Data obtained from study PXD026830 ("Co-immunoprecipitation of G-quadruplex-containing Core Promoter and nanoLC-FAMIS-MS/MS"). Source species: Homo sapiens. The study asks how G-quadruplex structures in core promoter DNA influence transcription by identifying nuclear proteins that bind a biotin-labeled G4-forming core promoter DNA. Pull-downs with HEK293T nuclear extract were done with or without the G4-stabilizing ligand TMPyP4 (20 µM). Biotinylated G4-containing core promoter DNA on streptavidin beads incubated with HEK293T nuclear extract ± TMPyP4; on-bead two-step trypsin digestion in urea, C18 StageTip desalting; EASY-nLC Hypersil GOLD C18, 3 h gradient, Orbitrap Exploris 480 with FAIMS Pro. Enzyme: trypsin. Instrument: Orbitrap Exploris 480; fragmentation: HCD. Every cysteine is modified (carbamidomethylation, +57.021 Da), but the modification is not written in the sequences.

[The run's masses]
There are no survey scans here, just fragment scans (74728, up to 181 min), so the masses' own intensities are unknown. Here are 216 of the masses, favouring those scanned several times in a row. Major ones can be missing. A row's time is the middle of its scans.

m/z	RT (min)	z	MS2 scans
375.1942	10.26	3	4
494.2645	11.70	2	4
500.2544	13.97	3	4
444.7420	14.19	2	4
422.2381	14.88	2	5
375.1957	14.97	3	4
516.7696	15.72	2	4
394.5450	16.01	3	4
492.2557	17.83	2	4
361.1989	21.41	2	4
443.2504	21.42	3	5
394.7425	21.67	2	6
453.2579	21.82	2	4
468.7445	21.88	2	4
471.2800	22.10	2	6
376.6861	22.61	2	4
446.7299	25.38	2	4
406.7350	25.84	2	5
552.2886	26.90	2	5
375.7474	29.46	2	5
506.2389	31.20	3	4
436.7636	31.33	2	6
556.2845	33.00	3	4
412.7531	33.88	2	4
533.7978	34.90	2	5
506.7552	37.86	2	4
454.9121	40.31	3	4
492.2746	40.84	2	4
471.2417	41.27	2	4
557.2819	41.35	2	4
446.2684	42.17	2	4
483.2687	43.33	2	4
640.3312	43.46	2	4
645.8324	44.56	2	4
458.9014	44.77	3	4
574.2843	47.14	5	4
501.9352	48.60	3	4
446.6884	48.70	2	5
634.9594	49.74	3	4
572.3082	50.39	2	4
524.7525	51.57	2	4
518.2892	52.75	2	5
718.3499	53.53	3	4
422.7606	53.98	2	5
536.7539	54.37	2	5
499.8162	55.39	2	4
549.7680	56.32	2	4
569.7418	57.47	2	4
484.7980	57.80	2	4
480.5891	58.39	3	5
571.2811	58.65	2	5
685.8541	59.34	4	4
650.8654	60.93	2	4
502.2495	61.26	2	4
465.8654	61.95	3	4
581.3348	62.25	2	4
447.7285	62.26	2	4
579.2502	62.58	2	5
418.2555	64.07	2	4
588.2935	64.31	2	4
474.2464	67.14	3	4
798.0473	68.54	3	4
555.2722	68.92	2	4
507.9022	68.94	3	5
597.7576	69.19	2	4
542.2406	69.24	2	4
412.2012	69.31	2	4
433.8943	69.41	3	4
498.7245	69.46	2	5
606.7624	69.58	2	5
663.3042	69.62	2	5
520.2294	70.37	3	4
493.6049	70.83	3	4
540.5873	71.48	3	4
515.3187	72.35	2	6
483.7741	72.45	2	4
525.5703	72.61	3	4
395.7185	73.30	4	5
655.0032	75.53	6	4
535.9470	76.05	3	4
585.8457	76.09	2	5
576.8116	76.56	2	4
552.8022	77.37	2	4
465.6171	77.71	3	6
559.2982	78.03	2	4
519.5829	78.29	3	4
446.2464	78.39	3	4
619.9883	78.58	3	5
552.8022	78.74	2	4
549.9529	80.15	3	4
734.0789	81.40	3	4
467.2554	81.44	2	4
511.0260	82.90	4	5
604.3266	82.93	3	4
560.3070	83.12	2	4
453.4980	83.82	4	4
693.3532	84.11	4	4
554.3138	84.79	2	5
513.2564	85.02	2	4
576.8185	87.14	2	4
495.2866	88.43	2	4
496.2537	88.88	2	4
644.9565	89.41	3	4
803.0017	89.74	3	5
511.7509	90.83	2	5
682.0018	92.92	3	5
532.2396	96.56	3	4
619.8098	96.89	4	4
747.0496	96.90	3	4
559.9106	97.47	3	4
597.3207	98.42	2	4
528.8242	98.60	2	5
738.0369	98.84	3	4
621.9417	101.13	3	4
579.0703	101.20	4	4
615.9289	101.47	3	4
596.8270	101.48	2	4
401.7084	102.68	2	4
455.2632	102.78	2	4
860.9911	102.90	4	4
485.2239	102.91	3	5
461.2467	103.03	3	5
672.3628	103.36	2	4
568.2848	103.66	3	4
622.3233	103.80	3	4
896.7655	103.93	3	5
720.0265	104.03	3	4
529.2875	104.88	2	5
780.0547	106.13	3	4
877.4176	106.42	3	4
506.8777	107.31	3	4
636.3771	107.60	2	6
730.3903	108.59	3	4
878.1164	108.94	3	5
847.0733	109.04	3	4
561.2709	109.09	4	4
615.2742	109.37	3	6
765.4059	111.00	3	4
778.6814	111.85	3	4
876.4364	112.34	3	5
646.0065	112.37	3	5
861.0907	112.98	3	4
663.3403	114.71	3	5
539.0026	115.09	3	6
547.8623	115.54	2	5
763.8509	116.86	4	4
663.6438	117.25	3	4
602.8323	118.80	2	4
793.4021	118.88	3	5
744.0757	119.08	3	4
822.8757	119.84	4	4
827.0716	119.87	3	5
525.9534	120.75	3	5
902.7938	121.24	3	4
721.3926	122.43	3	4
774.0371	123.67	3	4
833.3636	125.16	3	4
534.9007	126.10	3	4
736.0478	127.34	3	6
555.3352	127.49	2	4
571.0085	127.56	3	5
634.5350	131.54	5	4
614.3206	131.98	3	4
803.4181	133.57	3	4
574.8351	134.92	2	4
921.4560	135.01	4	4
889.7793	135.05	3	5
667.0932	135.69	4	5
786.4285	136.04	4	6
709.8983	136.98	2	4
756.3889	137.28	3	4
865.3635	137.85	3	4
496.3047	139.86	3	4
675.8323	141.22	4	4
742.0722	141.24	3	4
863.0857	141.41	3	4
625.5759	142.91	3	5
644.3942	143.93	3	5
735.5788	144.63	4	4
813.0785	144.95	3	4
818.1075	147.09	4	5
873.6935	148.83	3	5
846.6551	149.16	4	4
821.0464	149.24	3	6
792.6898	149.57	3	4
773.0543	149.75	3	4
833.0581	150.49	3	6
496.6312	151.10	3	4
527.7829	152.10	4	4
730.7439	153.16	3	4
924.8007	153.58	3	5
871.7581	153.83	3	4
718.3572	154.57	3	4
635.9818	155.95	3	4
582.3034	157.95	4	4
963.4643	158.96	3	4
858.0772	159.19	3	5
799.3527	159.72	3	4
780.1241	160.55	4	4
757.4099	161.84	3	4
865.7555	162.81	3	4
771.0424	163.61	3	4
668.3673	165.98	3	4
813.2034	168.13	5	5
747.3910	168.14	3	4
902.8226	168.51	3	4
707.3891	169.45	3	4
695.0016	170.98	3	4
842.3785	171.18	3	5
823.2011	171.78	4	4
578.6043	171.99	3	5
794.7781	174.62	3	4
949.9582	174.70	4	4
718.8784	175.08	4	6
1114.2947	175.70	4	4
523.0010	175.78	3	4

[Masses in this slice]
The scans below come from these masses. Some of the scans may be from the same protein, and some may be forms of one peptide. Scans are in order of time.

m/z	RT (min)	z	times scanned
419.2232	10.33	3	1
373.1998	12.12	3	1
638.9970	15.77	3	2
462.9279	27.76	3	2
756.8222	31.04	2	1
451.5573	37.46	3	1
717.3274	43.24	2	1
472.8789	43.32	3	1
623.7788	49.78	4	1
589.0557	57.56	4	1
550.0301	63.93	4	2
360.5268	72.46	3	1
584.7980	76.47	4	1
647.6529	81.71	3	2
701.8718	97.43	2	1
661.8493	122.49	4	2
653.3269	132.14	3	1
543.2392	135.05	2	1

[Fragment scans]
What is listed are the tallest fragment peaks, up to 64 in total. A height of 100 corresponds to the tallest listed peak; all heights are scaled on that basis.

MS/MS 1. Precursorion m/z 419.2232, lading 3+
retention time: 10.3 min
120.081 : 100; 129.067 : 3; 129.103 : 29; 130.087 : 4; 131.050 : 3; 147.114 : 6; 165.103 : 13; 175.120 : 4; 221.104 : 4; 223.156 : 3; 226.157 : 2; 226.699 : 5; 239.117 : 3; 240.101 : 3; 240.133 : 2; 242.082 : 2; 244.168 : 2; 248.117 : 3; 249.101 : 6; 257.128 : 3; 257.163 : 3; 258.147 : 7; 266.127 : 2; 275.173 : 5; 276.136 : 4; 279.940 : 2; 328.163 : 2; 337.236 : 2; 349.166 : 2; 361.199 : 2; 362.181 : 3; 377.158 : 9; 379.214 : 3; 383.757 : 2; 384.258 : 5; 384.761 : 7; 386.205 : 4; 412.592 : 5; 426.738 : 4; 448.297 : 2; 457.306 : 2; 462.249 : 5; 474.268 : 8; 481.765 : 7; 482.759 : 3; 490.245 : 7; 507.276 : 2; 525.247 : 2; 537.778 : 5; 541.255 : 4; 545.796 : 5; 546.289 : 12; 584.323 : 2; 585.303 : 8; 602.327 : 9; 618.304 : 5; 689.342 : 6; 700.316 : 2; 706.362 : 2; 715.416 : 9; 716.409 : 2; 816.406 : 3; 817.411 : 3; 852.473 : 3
Identified fragments:
| m/z | ion |
|---|---|
| 120.08 | imm. F |
| 129.10 | y1-18 |
| 130.09 | y1-17 |
| 147.11 | y1 |
| 257.13 | internal QQ |
| 257.16 | y2-18 |
| 258.15 | y2-17 |
| 266.13 | internal QH |
| 275.17 | y2 |
| 276.14 | b2 |
| 328.16 | internal QAQ |
| 379.21 | internal QHI |
| 386.21 | y3-17 |
| 426.74 | y7^2 |
| 474.27 | y4 |
| 541.26 | b4 |
| 546.29 | y9-17^2 |
| 585.30 | y5-17 |
| 602.33 | y5 |
| 715.42 | y6 |
| 852.47 | y7 |
Potential peptides:
1. FQQHIQAQQK	99%

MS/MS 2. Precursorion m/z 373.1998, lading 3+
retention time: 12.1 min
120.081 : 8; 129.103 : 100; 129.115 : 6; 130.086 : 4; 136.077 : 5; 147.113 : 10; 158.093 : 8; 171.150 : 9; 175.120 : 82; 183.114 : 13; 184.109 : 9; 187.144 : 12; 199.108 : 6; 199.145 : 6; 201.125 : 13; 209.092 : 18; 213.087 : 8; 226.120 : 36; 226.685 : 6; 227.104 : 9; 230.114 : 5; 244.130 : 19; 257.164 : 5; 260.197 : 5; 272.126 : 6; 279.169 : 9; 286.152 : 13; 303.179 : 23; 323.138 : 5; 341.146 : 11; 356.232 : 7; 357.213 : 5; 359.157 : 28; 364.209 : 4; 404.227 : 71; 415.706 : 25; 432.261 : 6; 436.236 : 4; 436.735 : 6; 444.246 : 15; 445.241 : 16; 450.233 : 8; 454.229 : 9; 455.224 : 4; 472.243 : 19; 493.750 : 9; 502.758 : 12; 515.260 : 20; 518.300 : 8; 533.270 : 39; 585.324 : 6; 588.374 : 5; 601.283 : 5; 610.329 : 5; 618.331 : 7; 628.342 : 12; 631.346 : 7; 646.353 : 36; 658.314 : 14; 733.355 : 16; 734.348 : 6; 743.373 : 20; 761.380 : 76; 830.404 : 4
Identified fragments:
| m/z | ion |
|---|---|
| 129.12 | imm. R |
| 158.09 | y1-17 |
| 175.12 | y1 |
| 201.13 | a2 |
| 230.11 | internal TQ |
| 244.13 | internal DK |
| 286.15 | y2-17 |
| 303.18 | y2 |
| 357.21 | b3 |
| 359.16 | internal DKD |
| 404.23 | y3 |
| 436.24 | y7-18^2 |
| 436.74 | y7-17^2 |
| 444.25 | a4 |
| 445.24 | y7^2 |
| 454.23 | b4-18 |
| 472.24 | b4 |
| 493.75 | y8-18^2 |
| 502.76 | y8^2 |
| 515.26 | y4-18 |
| 533.27 | y4 |
| 585.32 | b5 |
| 628.34 | y5-18 |
| 646.35 | y5 |
| 743.37 | y6-18 |
| 761.38 | y6 |
Potential peptides:
1. LDKDLETQR	99%

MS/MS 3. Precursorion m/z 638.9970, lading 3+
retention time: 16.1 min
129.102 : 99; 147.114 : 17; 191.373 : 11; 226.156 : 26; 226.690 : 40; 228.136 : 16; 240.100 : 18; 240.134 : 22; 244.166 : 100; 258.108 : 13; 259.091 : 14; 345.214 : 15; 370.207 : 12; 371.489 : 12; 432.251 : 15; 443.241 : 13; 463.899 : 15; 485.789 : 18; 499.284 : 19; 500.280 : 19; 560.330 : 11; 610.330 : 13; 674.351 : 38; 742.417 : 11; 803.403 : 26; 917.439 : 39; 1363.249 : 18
Identified fragments:
| m/z | ion |
|---|---|
| 129.10 | y1-18 |
| 147.11 | y1 |
| 226.16 | y2-18 |
| 228.14 | internal LN |
| 240.10 | internal EQ-18 |
| 240.13 | b2-18 |
| 244.17 | y2 |
| 258.11 | internal EQ |
| 345.21 | y3 |
| 370.21 | b6-17^2 |
| 432.25 | y4 |
| 443.24 | b7^2 |
| 499.28 | b4 |
| 674.35 | y6 |
| 803.40 | y7 |
| 917.44 | y8 |
Potential peptides:
1. KEQLKEELNENQSTPK	99%

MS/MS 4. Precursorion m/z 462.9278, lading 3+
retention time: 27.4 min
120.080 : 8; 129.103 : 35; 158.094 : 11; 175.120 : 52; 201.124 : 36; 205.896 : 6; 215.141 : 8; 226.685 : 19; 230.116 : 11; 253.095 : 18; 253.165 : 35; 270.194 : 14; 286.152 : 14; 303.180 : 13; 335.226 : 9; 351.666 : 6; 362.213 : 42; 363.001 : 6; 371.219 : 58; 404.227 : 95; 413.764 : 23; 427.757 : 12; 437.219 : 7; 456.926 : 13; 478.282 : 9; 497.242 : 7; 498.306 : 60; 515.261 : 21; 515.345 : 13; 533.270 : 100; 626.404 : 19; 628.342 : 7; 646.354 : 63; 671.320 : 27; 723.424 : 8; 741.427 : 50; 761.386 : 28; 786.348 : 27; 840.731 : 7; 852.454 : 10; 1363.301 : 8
Against scan 2, this peptide measures about 269.18 Da heavier. Shared peaks include scan 2's y1, y2, y3, y4, y5 and y6. Shifted by that mass: that scan's b3 to 626.40 (b5 here), b4 to 741.43 (b6 here).
Identified fragments:
| m/z | ion |
|---|---|
| 158.09 | y1-17 |
| 175.12 | y1 |
| 230.12 | internal TQ |
| 253.17 | b2-17 |
| 270.19 | b2 |
| 286.15 | y2-17 |
| 303.18 | y2 |
| 362.21 | b6-18^2 |
| 371.22 | b6^2 |
| 404.23 | y3 |
| 427.76 | b7^2 |
| 456.93 | prec-18^3 |
| 498.31 | b4 |
| 515.26 | y4-18 |
| 533.27 | y4 |
| 626.40 | b5 |
| 628.34 | y5-18 |
| 646.35 | y5 |
| 723.42 | b6-18 |
| 741.43 | b6 |
| 761.39 | y6 |
Potential peptides:
1. LRLDKDLETQR	99%

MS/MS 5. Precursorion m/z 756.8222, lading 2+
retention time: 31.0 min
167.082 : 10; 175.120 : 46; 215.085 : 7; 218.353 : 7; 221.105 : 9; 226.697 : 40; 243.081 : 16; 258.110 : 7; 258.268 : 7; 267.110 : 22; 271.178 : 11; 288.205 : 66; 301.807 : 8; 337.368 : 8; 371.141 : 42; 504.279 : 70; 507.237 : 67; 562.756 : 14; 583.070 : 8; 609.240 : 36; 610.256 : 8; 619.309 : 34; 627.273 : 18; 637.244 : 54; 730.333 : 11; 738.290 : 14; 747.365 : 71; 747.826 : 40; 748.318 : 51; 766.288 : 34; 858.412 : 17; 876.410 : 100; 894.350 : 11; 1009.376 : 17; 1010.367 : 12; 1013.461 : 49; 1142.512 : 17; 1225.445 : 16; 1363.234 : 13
Identified fragments:
| m/z | ion |
|---|---|
| 175.12 | y1 |
| 215.09 | a2 |
| 243.08 | b2 |
| 258.11 | internal QE |
| 267.11 | internal EH |
| 271.18 | y2-17 |
| 288.21 | y2 |
| 371.14 | b3 |
| 504.28 | y4 |
| 507.24 | y8^2 |
| 562.76 | y9-18^2 |
| 619.31 | y5 |
| 627.27 | y10-17^2 |
| 637.24 | b5 |
| 730.33 | y6-17 |
| 738.29 | a6 |
| 747.37 | y6 |
| 747.83 | prec-18^2 |
| 748.32 | prec-17^2 |
| 766.29 | b6 |
| 876.41 | y7 |
| 894.35 | b7 |
| 1009.38 | b8 |
| 1013.46 | y8 |
| 1142.51 | y9 |
| 1225.45 | b10 |
Potential peptides:
1. [-17.0265]-QMQEHEQDSELR	99%

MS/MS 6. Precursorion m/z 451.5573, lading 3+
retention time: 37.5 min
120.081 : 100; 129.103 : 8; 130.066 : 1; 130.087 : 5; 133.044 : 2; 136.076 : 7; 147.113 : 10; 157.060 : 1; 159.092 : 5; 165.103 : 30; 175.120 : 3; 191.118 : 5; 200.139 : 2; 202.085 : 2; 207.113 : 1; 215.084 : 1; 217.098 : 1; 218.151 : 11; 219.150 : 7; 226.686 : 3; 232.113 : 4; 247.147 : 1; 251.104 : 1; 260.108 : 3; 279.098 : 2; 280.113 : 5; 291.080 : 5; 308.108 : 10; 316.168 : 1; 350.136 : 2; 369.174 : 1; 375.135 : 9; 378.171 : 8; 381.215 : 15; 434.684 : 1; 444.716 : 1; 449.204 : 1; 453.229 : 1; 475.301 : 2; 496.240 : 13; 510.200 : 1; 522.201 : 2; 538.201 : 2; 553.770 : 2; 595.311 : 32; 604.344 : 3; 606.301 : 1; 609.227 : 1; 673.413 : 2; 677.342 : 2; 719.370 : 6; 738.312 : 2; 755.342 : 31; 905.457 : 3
Identified fragments: none
Potential peptides: no confident match
A peptide near this m/z would explain some peaks: FCVDYAK, charge 2, m/z 451.71; its peaks: y1 147.11, y2 218.15, b2 308.11, y3 381.22, y4 496.24, b4 522.20, y5 595.31, y6 755.34

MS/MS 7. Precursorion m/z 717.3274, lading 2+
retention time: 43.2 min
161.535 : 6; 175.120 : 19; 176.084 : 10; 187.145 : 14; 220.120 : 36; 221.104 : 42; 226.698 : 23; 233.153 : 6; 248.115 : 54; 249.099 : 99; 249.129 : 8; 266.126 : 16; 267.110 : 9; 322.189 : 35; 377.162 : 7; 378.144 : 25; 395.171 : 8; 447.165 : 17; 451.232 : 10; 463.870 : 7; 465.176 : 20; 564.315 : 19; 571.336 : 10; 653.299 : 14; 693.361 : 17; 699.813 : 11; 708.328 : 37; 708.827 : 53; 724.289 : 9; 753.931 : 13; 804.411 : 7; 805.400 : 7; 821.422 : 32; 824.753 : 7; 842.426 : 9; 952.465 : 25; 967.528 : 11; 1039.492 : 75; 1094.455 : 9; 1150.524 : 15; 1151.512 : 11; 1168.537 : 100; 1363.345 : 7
Identified fragments:
| m/z | ion |
|---|---|
| 175.12 | y1 |
| 248.12 | b2-18 |
| 249.10 | b2-17 |
| 266.13 | b2 |
| 267.11 | internal HE |
| 322.19 | y2 |
| 377.16 | b3-18 |
| 378.14 | b3-17 |
| 395.17 | b3 |
| 451.23 | y3 |
| 465.18 | b4-17 |
| 564.32 | y4 |
| 653.30 | y10^2 |
| 693.36 | y5 |
| 708.33 | prec-18^2 |
| 708.83 | prec-18^2 13C |
| 821.42 | y6 |
| 952.47 | y7 |
| 1039.49 | y8 |
| 1094.46 | b9-18 |
| 1150.52 | y9-18 |
| 1151.51 | y9-17 |
| 1168.54 | y9 |
Potential peptides:
1. QHESMQELEFR	99%

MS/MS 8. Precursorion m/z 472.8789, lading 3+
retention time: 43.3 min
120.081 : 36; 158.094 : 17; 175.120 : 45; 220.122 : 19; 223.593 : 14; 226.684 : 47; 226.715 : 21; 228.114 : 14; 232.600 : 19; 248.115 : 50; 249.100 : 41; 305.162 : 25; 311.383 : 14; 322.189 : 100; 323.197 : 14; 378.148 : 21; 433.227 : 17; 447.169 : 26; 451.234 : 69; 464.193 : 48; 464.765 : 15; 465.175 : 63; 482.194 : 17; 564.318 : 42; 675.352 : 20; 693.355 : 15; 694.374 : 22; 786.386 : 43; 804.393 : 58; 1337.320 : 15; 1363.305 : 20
Against scan 7, this peptide measures about 17.03 Da lighter. Recurring here: that scan's y1, y2, y3, y4 and y5. Shifted by that mass: scan 7's b2 to 249.10, b3 to 378.15.
Identified fragments:
| m/z | ion |
|---|---|
| 120.08 | imm. F |
| 158.09 | y1-17 |
| 175.12 | y1 |
| 249.10 | b2 |
| 305.16 | y2-17 |
| 322.19 | y2 |
| 378.15 | b3 |
| 433.23 | y3-18 |
| 447.17 | b4-18 |
| 451.23 | y3 |
| 465.18 | b4 |
| 564.32 | y4 |
| 675.35 | y5-18 |
| 693.36 | y5 |
| 804.39 | y6-17 |
Potential peptides:
1. [-17.0265]-QHESMQELEFR	99%

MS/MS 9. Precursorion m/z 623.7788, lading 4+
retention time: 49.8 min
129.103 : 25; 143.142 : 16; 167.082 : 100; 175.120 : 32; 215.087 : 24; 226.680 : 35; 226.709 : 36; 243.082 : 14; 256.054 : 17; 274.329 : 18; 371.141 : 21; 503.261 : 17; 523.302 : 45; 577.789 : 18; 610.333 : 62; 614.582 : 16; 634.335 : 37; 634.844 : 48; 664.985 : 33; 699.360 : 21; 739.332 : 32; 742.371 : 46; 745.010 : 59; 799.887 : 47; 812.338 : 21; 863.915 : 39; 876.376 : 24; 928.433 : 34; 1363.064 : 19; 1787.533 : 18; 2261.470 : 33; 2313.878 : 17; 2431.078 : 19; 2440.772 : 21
Compared with scan 5, the neutral mass is about 979.46 Da heavier. The peaks in common include that scan's b2, b3 and y1.
Identified fragments:
| m/z | ion |
|---|---|
| 175.12 | y1 |
| 215.09 | a2 |
| 243.08 | b2 |
| 371.14 | b3 |
| 523.30 | y4 |
| 577.79 | y9^2 |
| 610.33 | y5 |
| 634.34 | y10^2 |
| 664.99 | y16^3 |
| 742.37 | y12^2 |
| 799.89 | y13^2 |
| 812.34 | b13^2 |
| 863.92 | y14^2 |
| 876.38 | b14^2 |
| 928.43 | y15^2 |
Potential peptides:
1. [-17.0265]-QMQEHEQDSELREQMSGYKR	99%

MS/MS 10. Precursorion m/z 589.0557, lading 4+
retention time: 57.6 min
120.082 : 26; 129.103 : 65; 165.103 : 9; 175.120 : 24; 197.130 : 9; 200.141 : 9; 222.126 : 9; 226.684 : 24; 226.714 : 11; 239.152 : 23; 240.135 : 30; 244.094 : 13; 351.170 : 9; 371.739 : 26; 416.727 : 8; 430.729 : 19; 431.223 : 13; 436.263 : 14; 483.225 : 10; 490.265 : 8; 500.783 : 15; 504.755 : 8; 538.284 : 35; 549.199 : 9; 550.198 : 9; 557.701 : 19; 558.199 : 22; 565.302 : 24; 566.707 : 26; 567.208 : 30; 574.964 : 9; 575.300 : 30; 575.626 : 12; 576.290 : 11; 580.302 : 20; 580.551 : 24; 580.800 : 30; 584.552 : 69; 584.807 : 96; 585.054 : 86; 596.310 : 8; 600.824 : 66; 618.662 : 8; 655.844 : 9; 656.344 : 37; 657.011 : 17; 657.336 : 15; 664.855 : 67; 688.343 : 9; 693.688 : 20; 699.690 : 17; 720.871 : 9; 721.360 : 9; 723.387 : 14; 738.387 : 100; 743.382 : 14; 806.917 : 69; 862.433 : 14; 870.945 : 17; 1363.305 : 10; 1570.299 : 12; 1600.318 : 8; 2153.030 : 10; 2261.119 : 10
Identified fragments:
| m/z | ion |
|---|---|
| 120.08 | imm. F |
| 175.12 | y1 |
| 239.15 | b2-18 |
| 240.14 | b2-17 |
| 244.09 | internal EN |
| 371.74 | y6^2 |
| 430.73 | b7-18^2 |
| 436.26 | y7^2 |
| 483.23 | b4-17 |
| 500.78 | y8^2 |
| 504.76 | b8-17^2 |
| 538.28 | y13^3 |
| 565.30 | y9^2 |
| 584.55 | prec-18^4 |
| 584.81 | prec-17^4 |
| 585.05 | prec-17^4 13C |
| 596.31 | b5-17 |
| 600.82 | y10^2 |
| 618.66 | y15^3 |
| 655.84 | y11-18^2 |
| 656.34 | y11-17^2 |
| 664.86 | y11^2 |
| 699.69 | y17^3 |
| 723.39 | b6-18 |
| 738.39 | y12^2 |
| 806.92 | y13^2 |
| 862.43 | y14-17^2 |
| 870.95 | y14^2 |
Potential peptides:
1. QKENIQHFQAEEEANLLRR	99%

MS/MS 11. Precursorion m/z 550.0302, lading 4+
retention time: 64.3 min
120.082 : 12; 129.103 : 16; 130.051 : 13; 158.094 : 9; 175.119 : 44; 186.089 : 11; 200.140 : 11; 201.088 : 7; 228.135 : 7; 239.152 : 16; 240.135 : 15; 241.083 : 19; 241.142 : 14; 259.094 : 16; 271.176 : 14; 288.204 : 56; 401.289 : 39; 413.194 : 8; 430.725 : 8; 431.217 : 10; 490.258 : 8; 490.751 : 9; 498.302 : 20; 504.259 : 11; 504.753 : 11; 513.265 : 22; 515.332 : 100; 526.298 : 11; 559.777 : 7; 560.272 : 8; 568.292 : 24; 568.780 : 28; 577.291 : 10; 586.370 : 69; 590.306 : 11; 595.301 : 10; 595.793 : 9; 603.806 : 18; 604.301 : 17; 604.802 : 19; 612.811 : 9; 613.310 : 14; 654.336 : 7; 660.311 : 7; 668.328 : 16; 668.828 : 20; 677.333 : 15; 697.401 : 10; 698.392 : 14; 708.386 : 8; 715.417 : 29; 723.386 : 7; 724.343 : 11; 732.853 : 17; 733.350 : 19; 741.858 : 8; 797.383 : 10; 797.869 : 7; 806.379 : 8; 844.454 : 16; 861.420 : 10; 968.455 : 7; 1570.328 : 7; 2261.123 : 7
Identified fragments:
| m/z | ion |
|---|---|
| 120.08 | imm. F |
| 158.09 | y1-17 |
| 175.12 | y1 |
| 186.09 | internal AN |
| 200.14 | internal NI-28 |
| 201.09 | internal AE |
| 228.14 | internal NI |
| 239.15 | b2-18 |
| 240.14 | b2-17 |
| 241.08 | internal EE-18 |
| 259.09 | internal EE |
| 271.18 | y2-17 |
| 288.20 | y2 |
| 401.29 | y3 |
| 413.19 | internal QHF |
| 430.73 | b7-18^2 |
| 431.22 | b7-17^2 |
| 498.30 | y4-17 |
| 504.26 | b8-18^2 |
| 504.75 | b8-17^2 |
| 513.27 | b8^2 |
| 515.33 | y4 |
| 568.29 | b9-18^2 |
| 568.78 | b9-17^2 |
| 577.29 | b9^2 |
| 586.37 | y5 |
| 603.81 | b10-18^2 |
| 604.30 | b10-17^2 |
| 604.80 | b10-17^2 13C |
| 612.81 | b10^2 |
| 668.33 | b11-18^2 |
| 668.83 | b11-17^2 |
| 677.33 | b11^2 |
| 697.40 | y6-18 |
| 698.39 | y6-17 |
| 715.42 | y6 |
| 723.39 | b6-18 |
| 732.85 | b12-18^2 |
| 733.35 | b12-17^2 |
| 741.86 | b12^2 |
| 797.87 | b13-17^2 |
| 806.38 | b13^2 |
| 844.45 | y7 |
| 861.42 | b7-17 |
Potential peptides:
1. QKENIQHFQAEEEANLLR	99%

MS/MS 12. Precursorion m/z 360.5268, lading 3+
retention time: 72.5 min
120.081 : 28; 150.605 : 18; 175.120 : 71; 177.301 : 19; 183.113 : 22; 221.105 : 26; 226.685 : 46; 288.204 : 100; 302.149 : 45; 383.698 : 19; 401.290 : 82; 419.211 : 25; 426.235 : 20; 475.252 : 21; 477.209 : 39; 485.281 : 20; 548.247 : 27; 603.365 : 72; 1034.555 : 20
Identified fragments:
| m/z | ion |
|---|---|
| 175.12 | y1 |
| 288.20 | y2 |
| 401.29 | y3 |
| 426.24 | y7^2 |
| 477.21 | b4 |
| 548.25 | b5 |
| 603.37 | y5 |
Potential peptides:
1. DLE[-18.0106]HAMLLR	75%
2. D[-18.0106]LEHAMLLR	10%
The peaks do not settle the modification site.

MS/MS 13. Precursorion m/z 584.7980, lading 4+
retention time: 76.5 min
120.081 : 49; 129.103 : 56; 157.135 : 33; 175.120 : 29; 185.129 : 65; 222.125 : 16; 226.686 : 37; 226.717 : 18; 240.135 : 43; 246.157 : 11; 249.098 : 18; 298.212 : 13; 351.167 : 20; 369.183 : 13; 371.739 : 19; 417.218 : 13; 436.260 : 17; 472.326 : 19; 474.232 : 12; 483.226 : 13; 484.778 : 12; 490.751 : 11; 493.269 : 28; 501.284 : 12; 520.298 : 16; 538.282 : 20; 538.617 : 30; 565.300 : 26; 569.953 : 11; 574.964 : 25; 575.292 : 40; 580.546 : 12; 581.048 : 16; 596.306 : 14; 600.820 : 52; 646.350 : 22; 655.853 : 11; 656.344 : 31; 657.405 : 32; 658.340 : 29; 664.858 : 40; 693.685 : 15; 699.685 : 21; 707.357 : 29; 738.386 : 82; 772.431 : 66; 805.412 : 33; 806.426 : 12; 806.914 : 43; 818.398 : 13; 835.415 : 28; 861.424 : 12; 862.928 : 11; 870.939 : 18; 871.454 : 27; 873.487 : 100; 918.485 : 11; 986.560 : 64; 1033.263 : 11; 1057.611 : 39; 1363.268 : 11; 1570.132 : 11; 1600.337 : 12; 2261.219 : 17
Relative to scan 10, this peptide measures about 17.03 Da lighter. Recurring here: scan 10's y9^2, y10^2, y11^2, y12^2, y13^2, y13^3, y14^2 and y17^3.
Identified fragments:
| m/z | ion |
|---|---|
| 120.08 | imm. F |
| 175.12 | y1 |
| 222.13 | b2-18 |
| 240.14 | b2 |
| 351.17 | b3-18 |
| 369.18 | b3 |
| 371.74 | y6^2 |
| 436.26 | y7^2 |
| 483.23 | b4 |
| 538.28 | y13^3 |
| 538.62 | y13^3 13C |
| 565.30 | y9^2 |
| 580.55 | prec-17^4 |
| 596.31 | b5 |
| 600.82 | y10^2 |
| 655.85 | y11-18^2 |
| 656.34 | y11-17^2 |
| 664.86 | y11^2 |
| 699.69 | y17^3 |
| 738.39 | y12^2 |
| 806.91 | y13^2 |
| 861.42 | b7 |
| 870.94 | y14^2 |
| 918.49 | y15-18^2 |
Potential peptides:
1. [-17.0265]-QKENIQHFQAEEEANLLRR	99%

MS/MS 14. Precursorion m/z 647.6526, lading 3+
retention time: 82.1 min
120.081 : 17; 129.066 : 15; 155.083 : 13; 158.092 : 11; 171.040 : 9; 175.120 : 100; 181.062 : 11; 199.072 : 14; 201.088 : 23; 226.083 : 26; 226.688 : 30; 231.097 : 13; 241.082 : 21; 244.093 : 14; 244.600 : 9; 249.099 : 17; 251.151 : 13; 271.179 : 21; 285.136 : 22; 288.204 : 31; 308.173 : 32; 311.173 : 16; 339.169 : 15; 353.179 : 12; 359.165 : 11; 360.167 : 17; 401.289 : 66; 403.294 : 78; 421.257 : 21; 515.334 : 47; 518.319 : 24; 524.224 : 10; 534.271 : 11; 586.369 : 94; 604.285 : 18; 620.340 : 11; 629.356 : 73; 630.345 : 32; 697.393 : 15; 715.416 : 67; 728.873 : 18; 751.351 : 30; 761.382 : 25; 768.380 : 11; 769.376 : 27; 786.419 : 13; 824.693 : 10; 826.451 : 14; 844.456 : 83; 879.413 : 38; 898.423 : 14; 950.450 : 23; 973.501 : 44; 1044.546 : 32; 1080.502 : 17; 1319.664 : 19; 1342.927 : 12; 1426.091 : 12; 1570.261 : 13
Relative to scan 11, the neutral mass is about 256.16 Da lighter. Shared peaks include that scan's y1, y2, y3, y4, y5, y6 and y7.
Identified fragments:
| m/z | ion |
|---|---|
| 120.08 | imm. F |
| 158.09 | y1-17 |
| 175.12 | y1 |
| 201.09 | internal AE |
| 226.08 | b2-18 |
| 244.09 | b2 |
| 271.18 | y2-17 |
| 285.14 | internal HF |
| 288.20 | y2 |
| 339.17 | b3-18 |
| 401.29 | y3 |
| 515.33 | y4 |
| 586.37 | y5 |
| 604.29 | b5-18 |
| 697.39 | y6-18 |
| 715.42 | y6 |
| 728.87 | y12^2 |
| 751.35 | b6-18 |
| 769.38 | b6 |
| 826.45 | y7-18 |
| 844.46 | y7 |
| 879.41 | b7-18 |
| 950.45 | b8-18 |
| 973.50 | y8 |
| 1044.55 | y9 |
| 1319.66 | y11 |
Potential peptides:
1. ENIQHFQAEEEANLLR	99%

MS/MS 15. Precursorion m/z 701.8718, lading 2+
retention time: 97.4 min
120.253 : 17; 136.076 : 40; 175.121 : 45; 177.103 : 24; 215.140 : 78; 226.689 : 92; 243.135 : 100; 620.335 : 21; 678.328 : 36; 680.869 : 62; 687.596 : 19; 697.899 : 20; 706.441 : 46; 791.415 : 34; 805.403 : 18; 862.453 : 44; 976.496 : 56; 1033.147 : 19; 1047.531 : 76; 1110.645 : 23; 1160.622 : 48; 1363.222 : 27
Identified fragments:
| m/z | ion |
|---|---|
| 175.12 | y1 |
| 215.14 | a2 |
| 243.14 | b2 |
| 678.33 | y5 |
| 791.42 | y6 |
| 862.45 | y7 |
| 976.50 | y8 |
| 1047.53 | y9 |
| 1160.62 | y10 |
Potential peptides:
1. IEIANALCLTER	99%

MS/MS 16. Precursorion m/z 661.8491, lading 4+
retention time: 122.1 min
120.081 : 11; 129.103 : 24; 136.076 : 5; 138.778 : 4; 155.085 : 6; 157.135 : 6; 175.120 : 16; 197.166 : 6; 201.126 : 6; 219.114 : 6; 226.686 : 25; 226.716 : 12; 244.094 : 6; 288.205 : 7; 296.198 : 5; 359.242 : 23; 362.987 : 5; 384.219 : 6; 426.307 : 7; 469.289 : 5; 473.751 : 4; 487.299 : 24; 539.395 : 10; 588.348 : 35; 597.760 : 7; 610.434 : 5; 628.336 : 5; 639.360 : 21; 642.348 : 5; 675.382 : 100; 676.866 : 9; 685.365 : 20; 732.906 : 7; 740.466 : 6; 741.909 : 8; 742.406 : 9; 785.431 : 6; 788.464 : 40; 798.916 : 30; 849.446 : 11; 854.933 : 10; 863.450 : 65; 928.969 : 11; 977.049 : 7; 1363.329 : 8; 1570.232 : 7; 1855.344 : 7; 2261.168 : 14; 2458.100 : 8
Identified fragments:
| m/z | ion |
|---|---|
| 136.08 | imm. Y |
| 175.12 | y1 |
| 201.13 | internal SI |
| 244.09 | internal NE |
| 288.21 | y2 |
| 296.20 | b3-17 |
| 359.24 | y3 |
| 426.31 | b4 |
| 469.29 | y4-18 |
| 487.30 | y4 |
| 539.40 | b5 |
| 588.35 | y5 |
| 610.43 | b6 |
| 675.38 | y6 |
| 685.37 | b12^2 |
| 732.91 | b13-18^2 |
| 741.91 | b13^2 |
| 742.41 | b13^2 13C |
| 788.46 | y7 |
| 798.92 | b14^2 |
| 854.93 | b15-17^2 |
| 863.45 | b15^2 |
| 928.97 | b16^2 |
Potential peptides:
1. KLAILAEQYDHSINEMLSTQALR	99%

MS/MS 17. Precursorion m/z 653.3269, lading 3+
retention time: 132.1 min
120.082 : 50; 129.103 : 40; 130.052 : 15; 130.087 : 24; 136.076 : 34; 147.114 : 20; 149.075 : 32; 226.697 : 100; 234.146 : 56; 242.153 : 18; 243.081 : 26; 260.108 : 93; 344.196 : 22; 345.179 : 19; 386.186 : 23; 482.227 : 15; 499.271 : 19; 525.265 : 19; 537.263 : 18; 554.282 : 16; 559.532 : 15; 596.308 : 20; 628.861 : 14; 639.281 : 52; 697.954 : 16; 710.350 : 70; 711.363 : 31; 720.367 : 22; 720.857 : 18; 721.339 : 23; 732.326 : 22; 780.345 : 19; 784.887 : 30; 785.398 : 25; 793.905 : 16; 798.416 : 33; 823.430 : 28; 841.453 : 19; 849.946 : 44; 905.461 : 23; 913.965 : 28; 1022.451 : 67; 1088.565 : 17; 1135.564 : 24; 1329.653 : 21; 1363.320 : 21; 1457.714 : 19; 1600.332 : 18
Identified fragments:
| m/z | ion |
|---|---|
| 129.10 | y1-18 |
| 130.09 | y1-17 |
| 136.08 | imm. Y |
| 147.11 | y1 |
| 234.15 | y2 |
| 242.15 | internal QL |
| 243.08 | b2-17 |
| 260.11 | b2 |
| 344.20 | y3-18 |
| 345.18 | y3-17 |
| 525.27 | y4 |
| 596.31 | y5 |
| 710.35 | y6 |
| 720.37 | y12-18^2 |
| 720.86 | y12-17^2 |
| 780.35 | b6 |
| 784.89 | y13-17^2 |
| 823.43 | y7 |
| 849.95 | y14^2 |
| 905.46 | y15-17^2 |
| 913.97 | y15^2 |
| 1022.45 | b8 |
| 1135.56 | b9 |
| 1329.65 | y11 |
| 1457.71 | y12 |
Potential peptides:
1. MQLQQELELLNAYQSK + a sodium ion in place of a proton (+21.982 Da) (site open)	90%

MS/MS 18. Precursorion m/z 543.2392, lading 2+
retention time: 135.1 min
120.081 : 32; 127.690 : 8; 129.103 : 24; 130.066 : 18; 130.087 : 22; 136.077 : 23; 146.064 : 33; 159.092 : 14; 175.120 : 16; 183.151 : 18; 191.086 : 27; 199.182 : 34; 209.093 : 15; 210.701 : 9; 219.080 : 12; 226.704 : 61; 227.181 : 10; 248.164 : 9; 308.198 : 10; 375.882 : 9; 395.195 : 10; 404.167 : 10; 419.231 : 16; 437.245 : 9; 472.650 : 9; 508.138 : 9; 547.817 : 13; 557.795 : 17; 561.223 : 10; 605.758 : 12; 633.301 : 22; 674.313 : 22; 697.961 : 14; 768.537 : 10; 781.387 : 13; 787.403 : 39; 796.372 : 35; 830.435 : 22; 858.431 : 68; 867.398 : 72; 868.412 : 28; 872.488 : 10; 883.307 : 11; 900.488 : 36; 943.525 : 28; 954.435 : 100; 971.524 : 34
Identified fragments: none
Potential peptides: not identified

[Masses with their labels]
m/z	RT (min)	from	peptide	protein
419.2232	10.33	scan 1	FQQHIQAQQK	TAOK1
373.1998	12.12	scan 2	LDKDLETQR	TAOK1
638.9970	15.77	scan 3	KEQLKEELNENQSTPK	TAOK1
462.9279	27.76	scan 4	LRLDKDLETQR	TAOK1
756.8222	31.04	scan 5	[-17.0265]-QMQEHEQDSELR	TAOK1
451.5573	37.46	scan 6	no label	-
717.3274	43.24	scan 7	QHESMQELEFR	TAOK1
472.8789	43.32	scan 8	[-17.0265]-QHESMQELEFR	TAOK1
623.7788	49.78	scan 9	[-17.0265]-QMQEHEQDSELREQMSGYKR	TAOK1
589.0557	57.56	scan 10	QKENIQHFQAEEEANLLRR	TAOK1
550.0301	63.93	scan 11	QKENIQHFQAEEEANLLR	TAOK1
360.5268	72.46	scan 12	DLE[-18.0106]HAMLLR (site uncertain)	TAOK1
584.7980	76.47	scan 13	[-17.0265]-QKENIQHFQAEEEANLLRR	TAOK1
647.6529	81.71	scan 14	ENIQHFQAEEEANLLR	TAOK1
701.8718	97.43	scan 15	IEIANALCLTER	HOXC6 (or a close relative)
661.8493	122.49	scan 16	KLAILAEQYDHSINEMLSTQALR	TAOK1
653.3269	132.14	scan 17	MQLQQELELLNAYQSK and a sodium ion in place of a proton (+21.982 Da), position not fixed by the fragments	TAOK1
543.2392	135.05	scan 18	no label	-

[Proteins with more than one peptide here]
- Scans 1, 2, 3, 4, 5, 7, 8, 9, 10, 11, 12, 13, 14, 16 and 17: 13 peptides of Serine/threonine-protein kinase TAO1 (TAOK1, Q7L7X3). These scans cover residues 450-469, 494-504, 536-545, 563-578, 588-606, 646-665, 767-789 and 803-818 of its 1001 residues.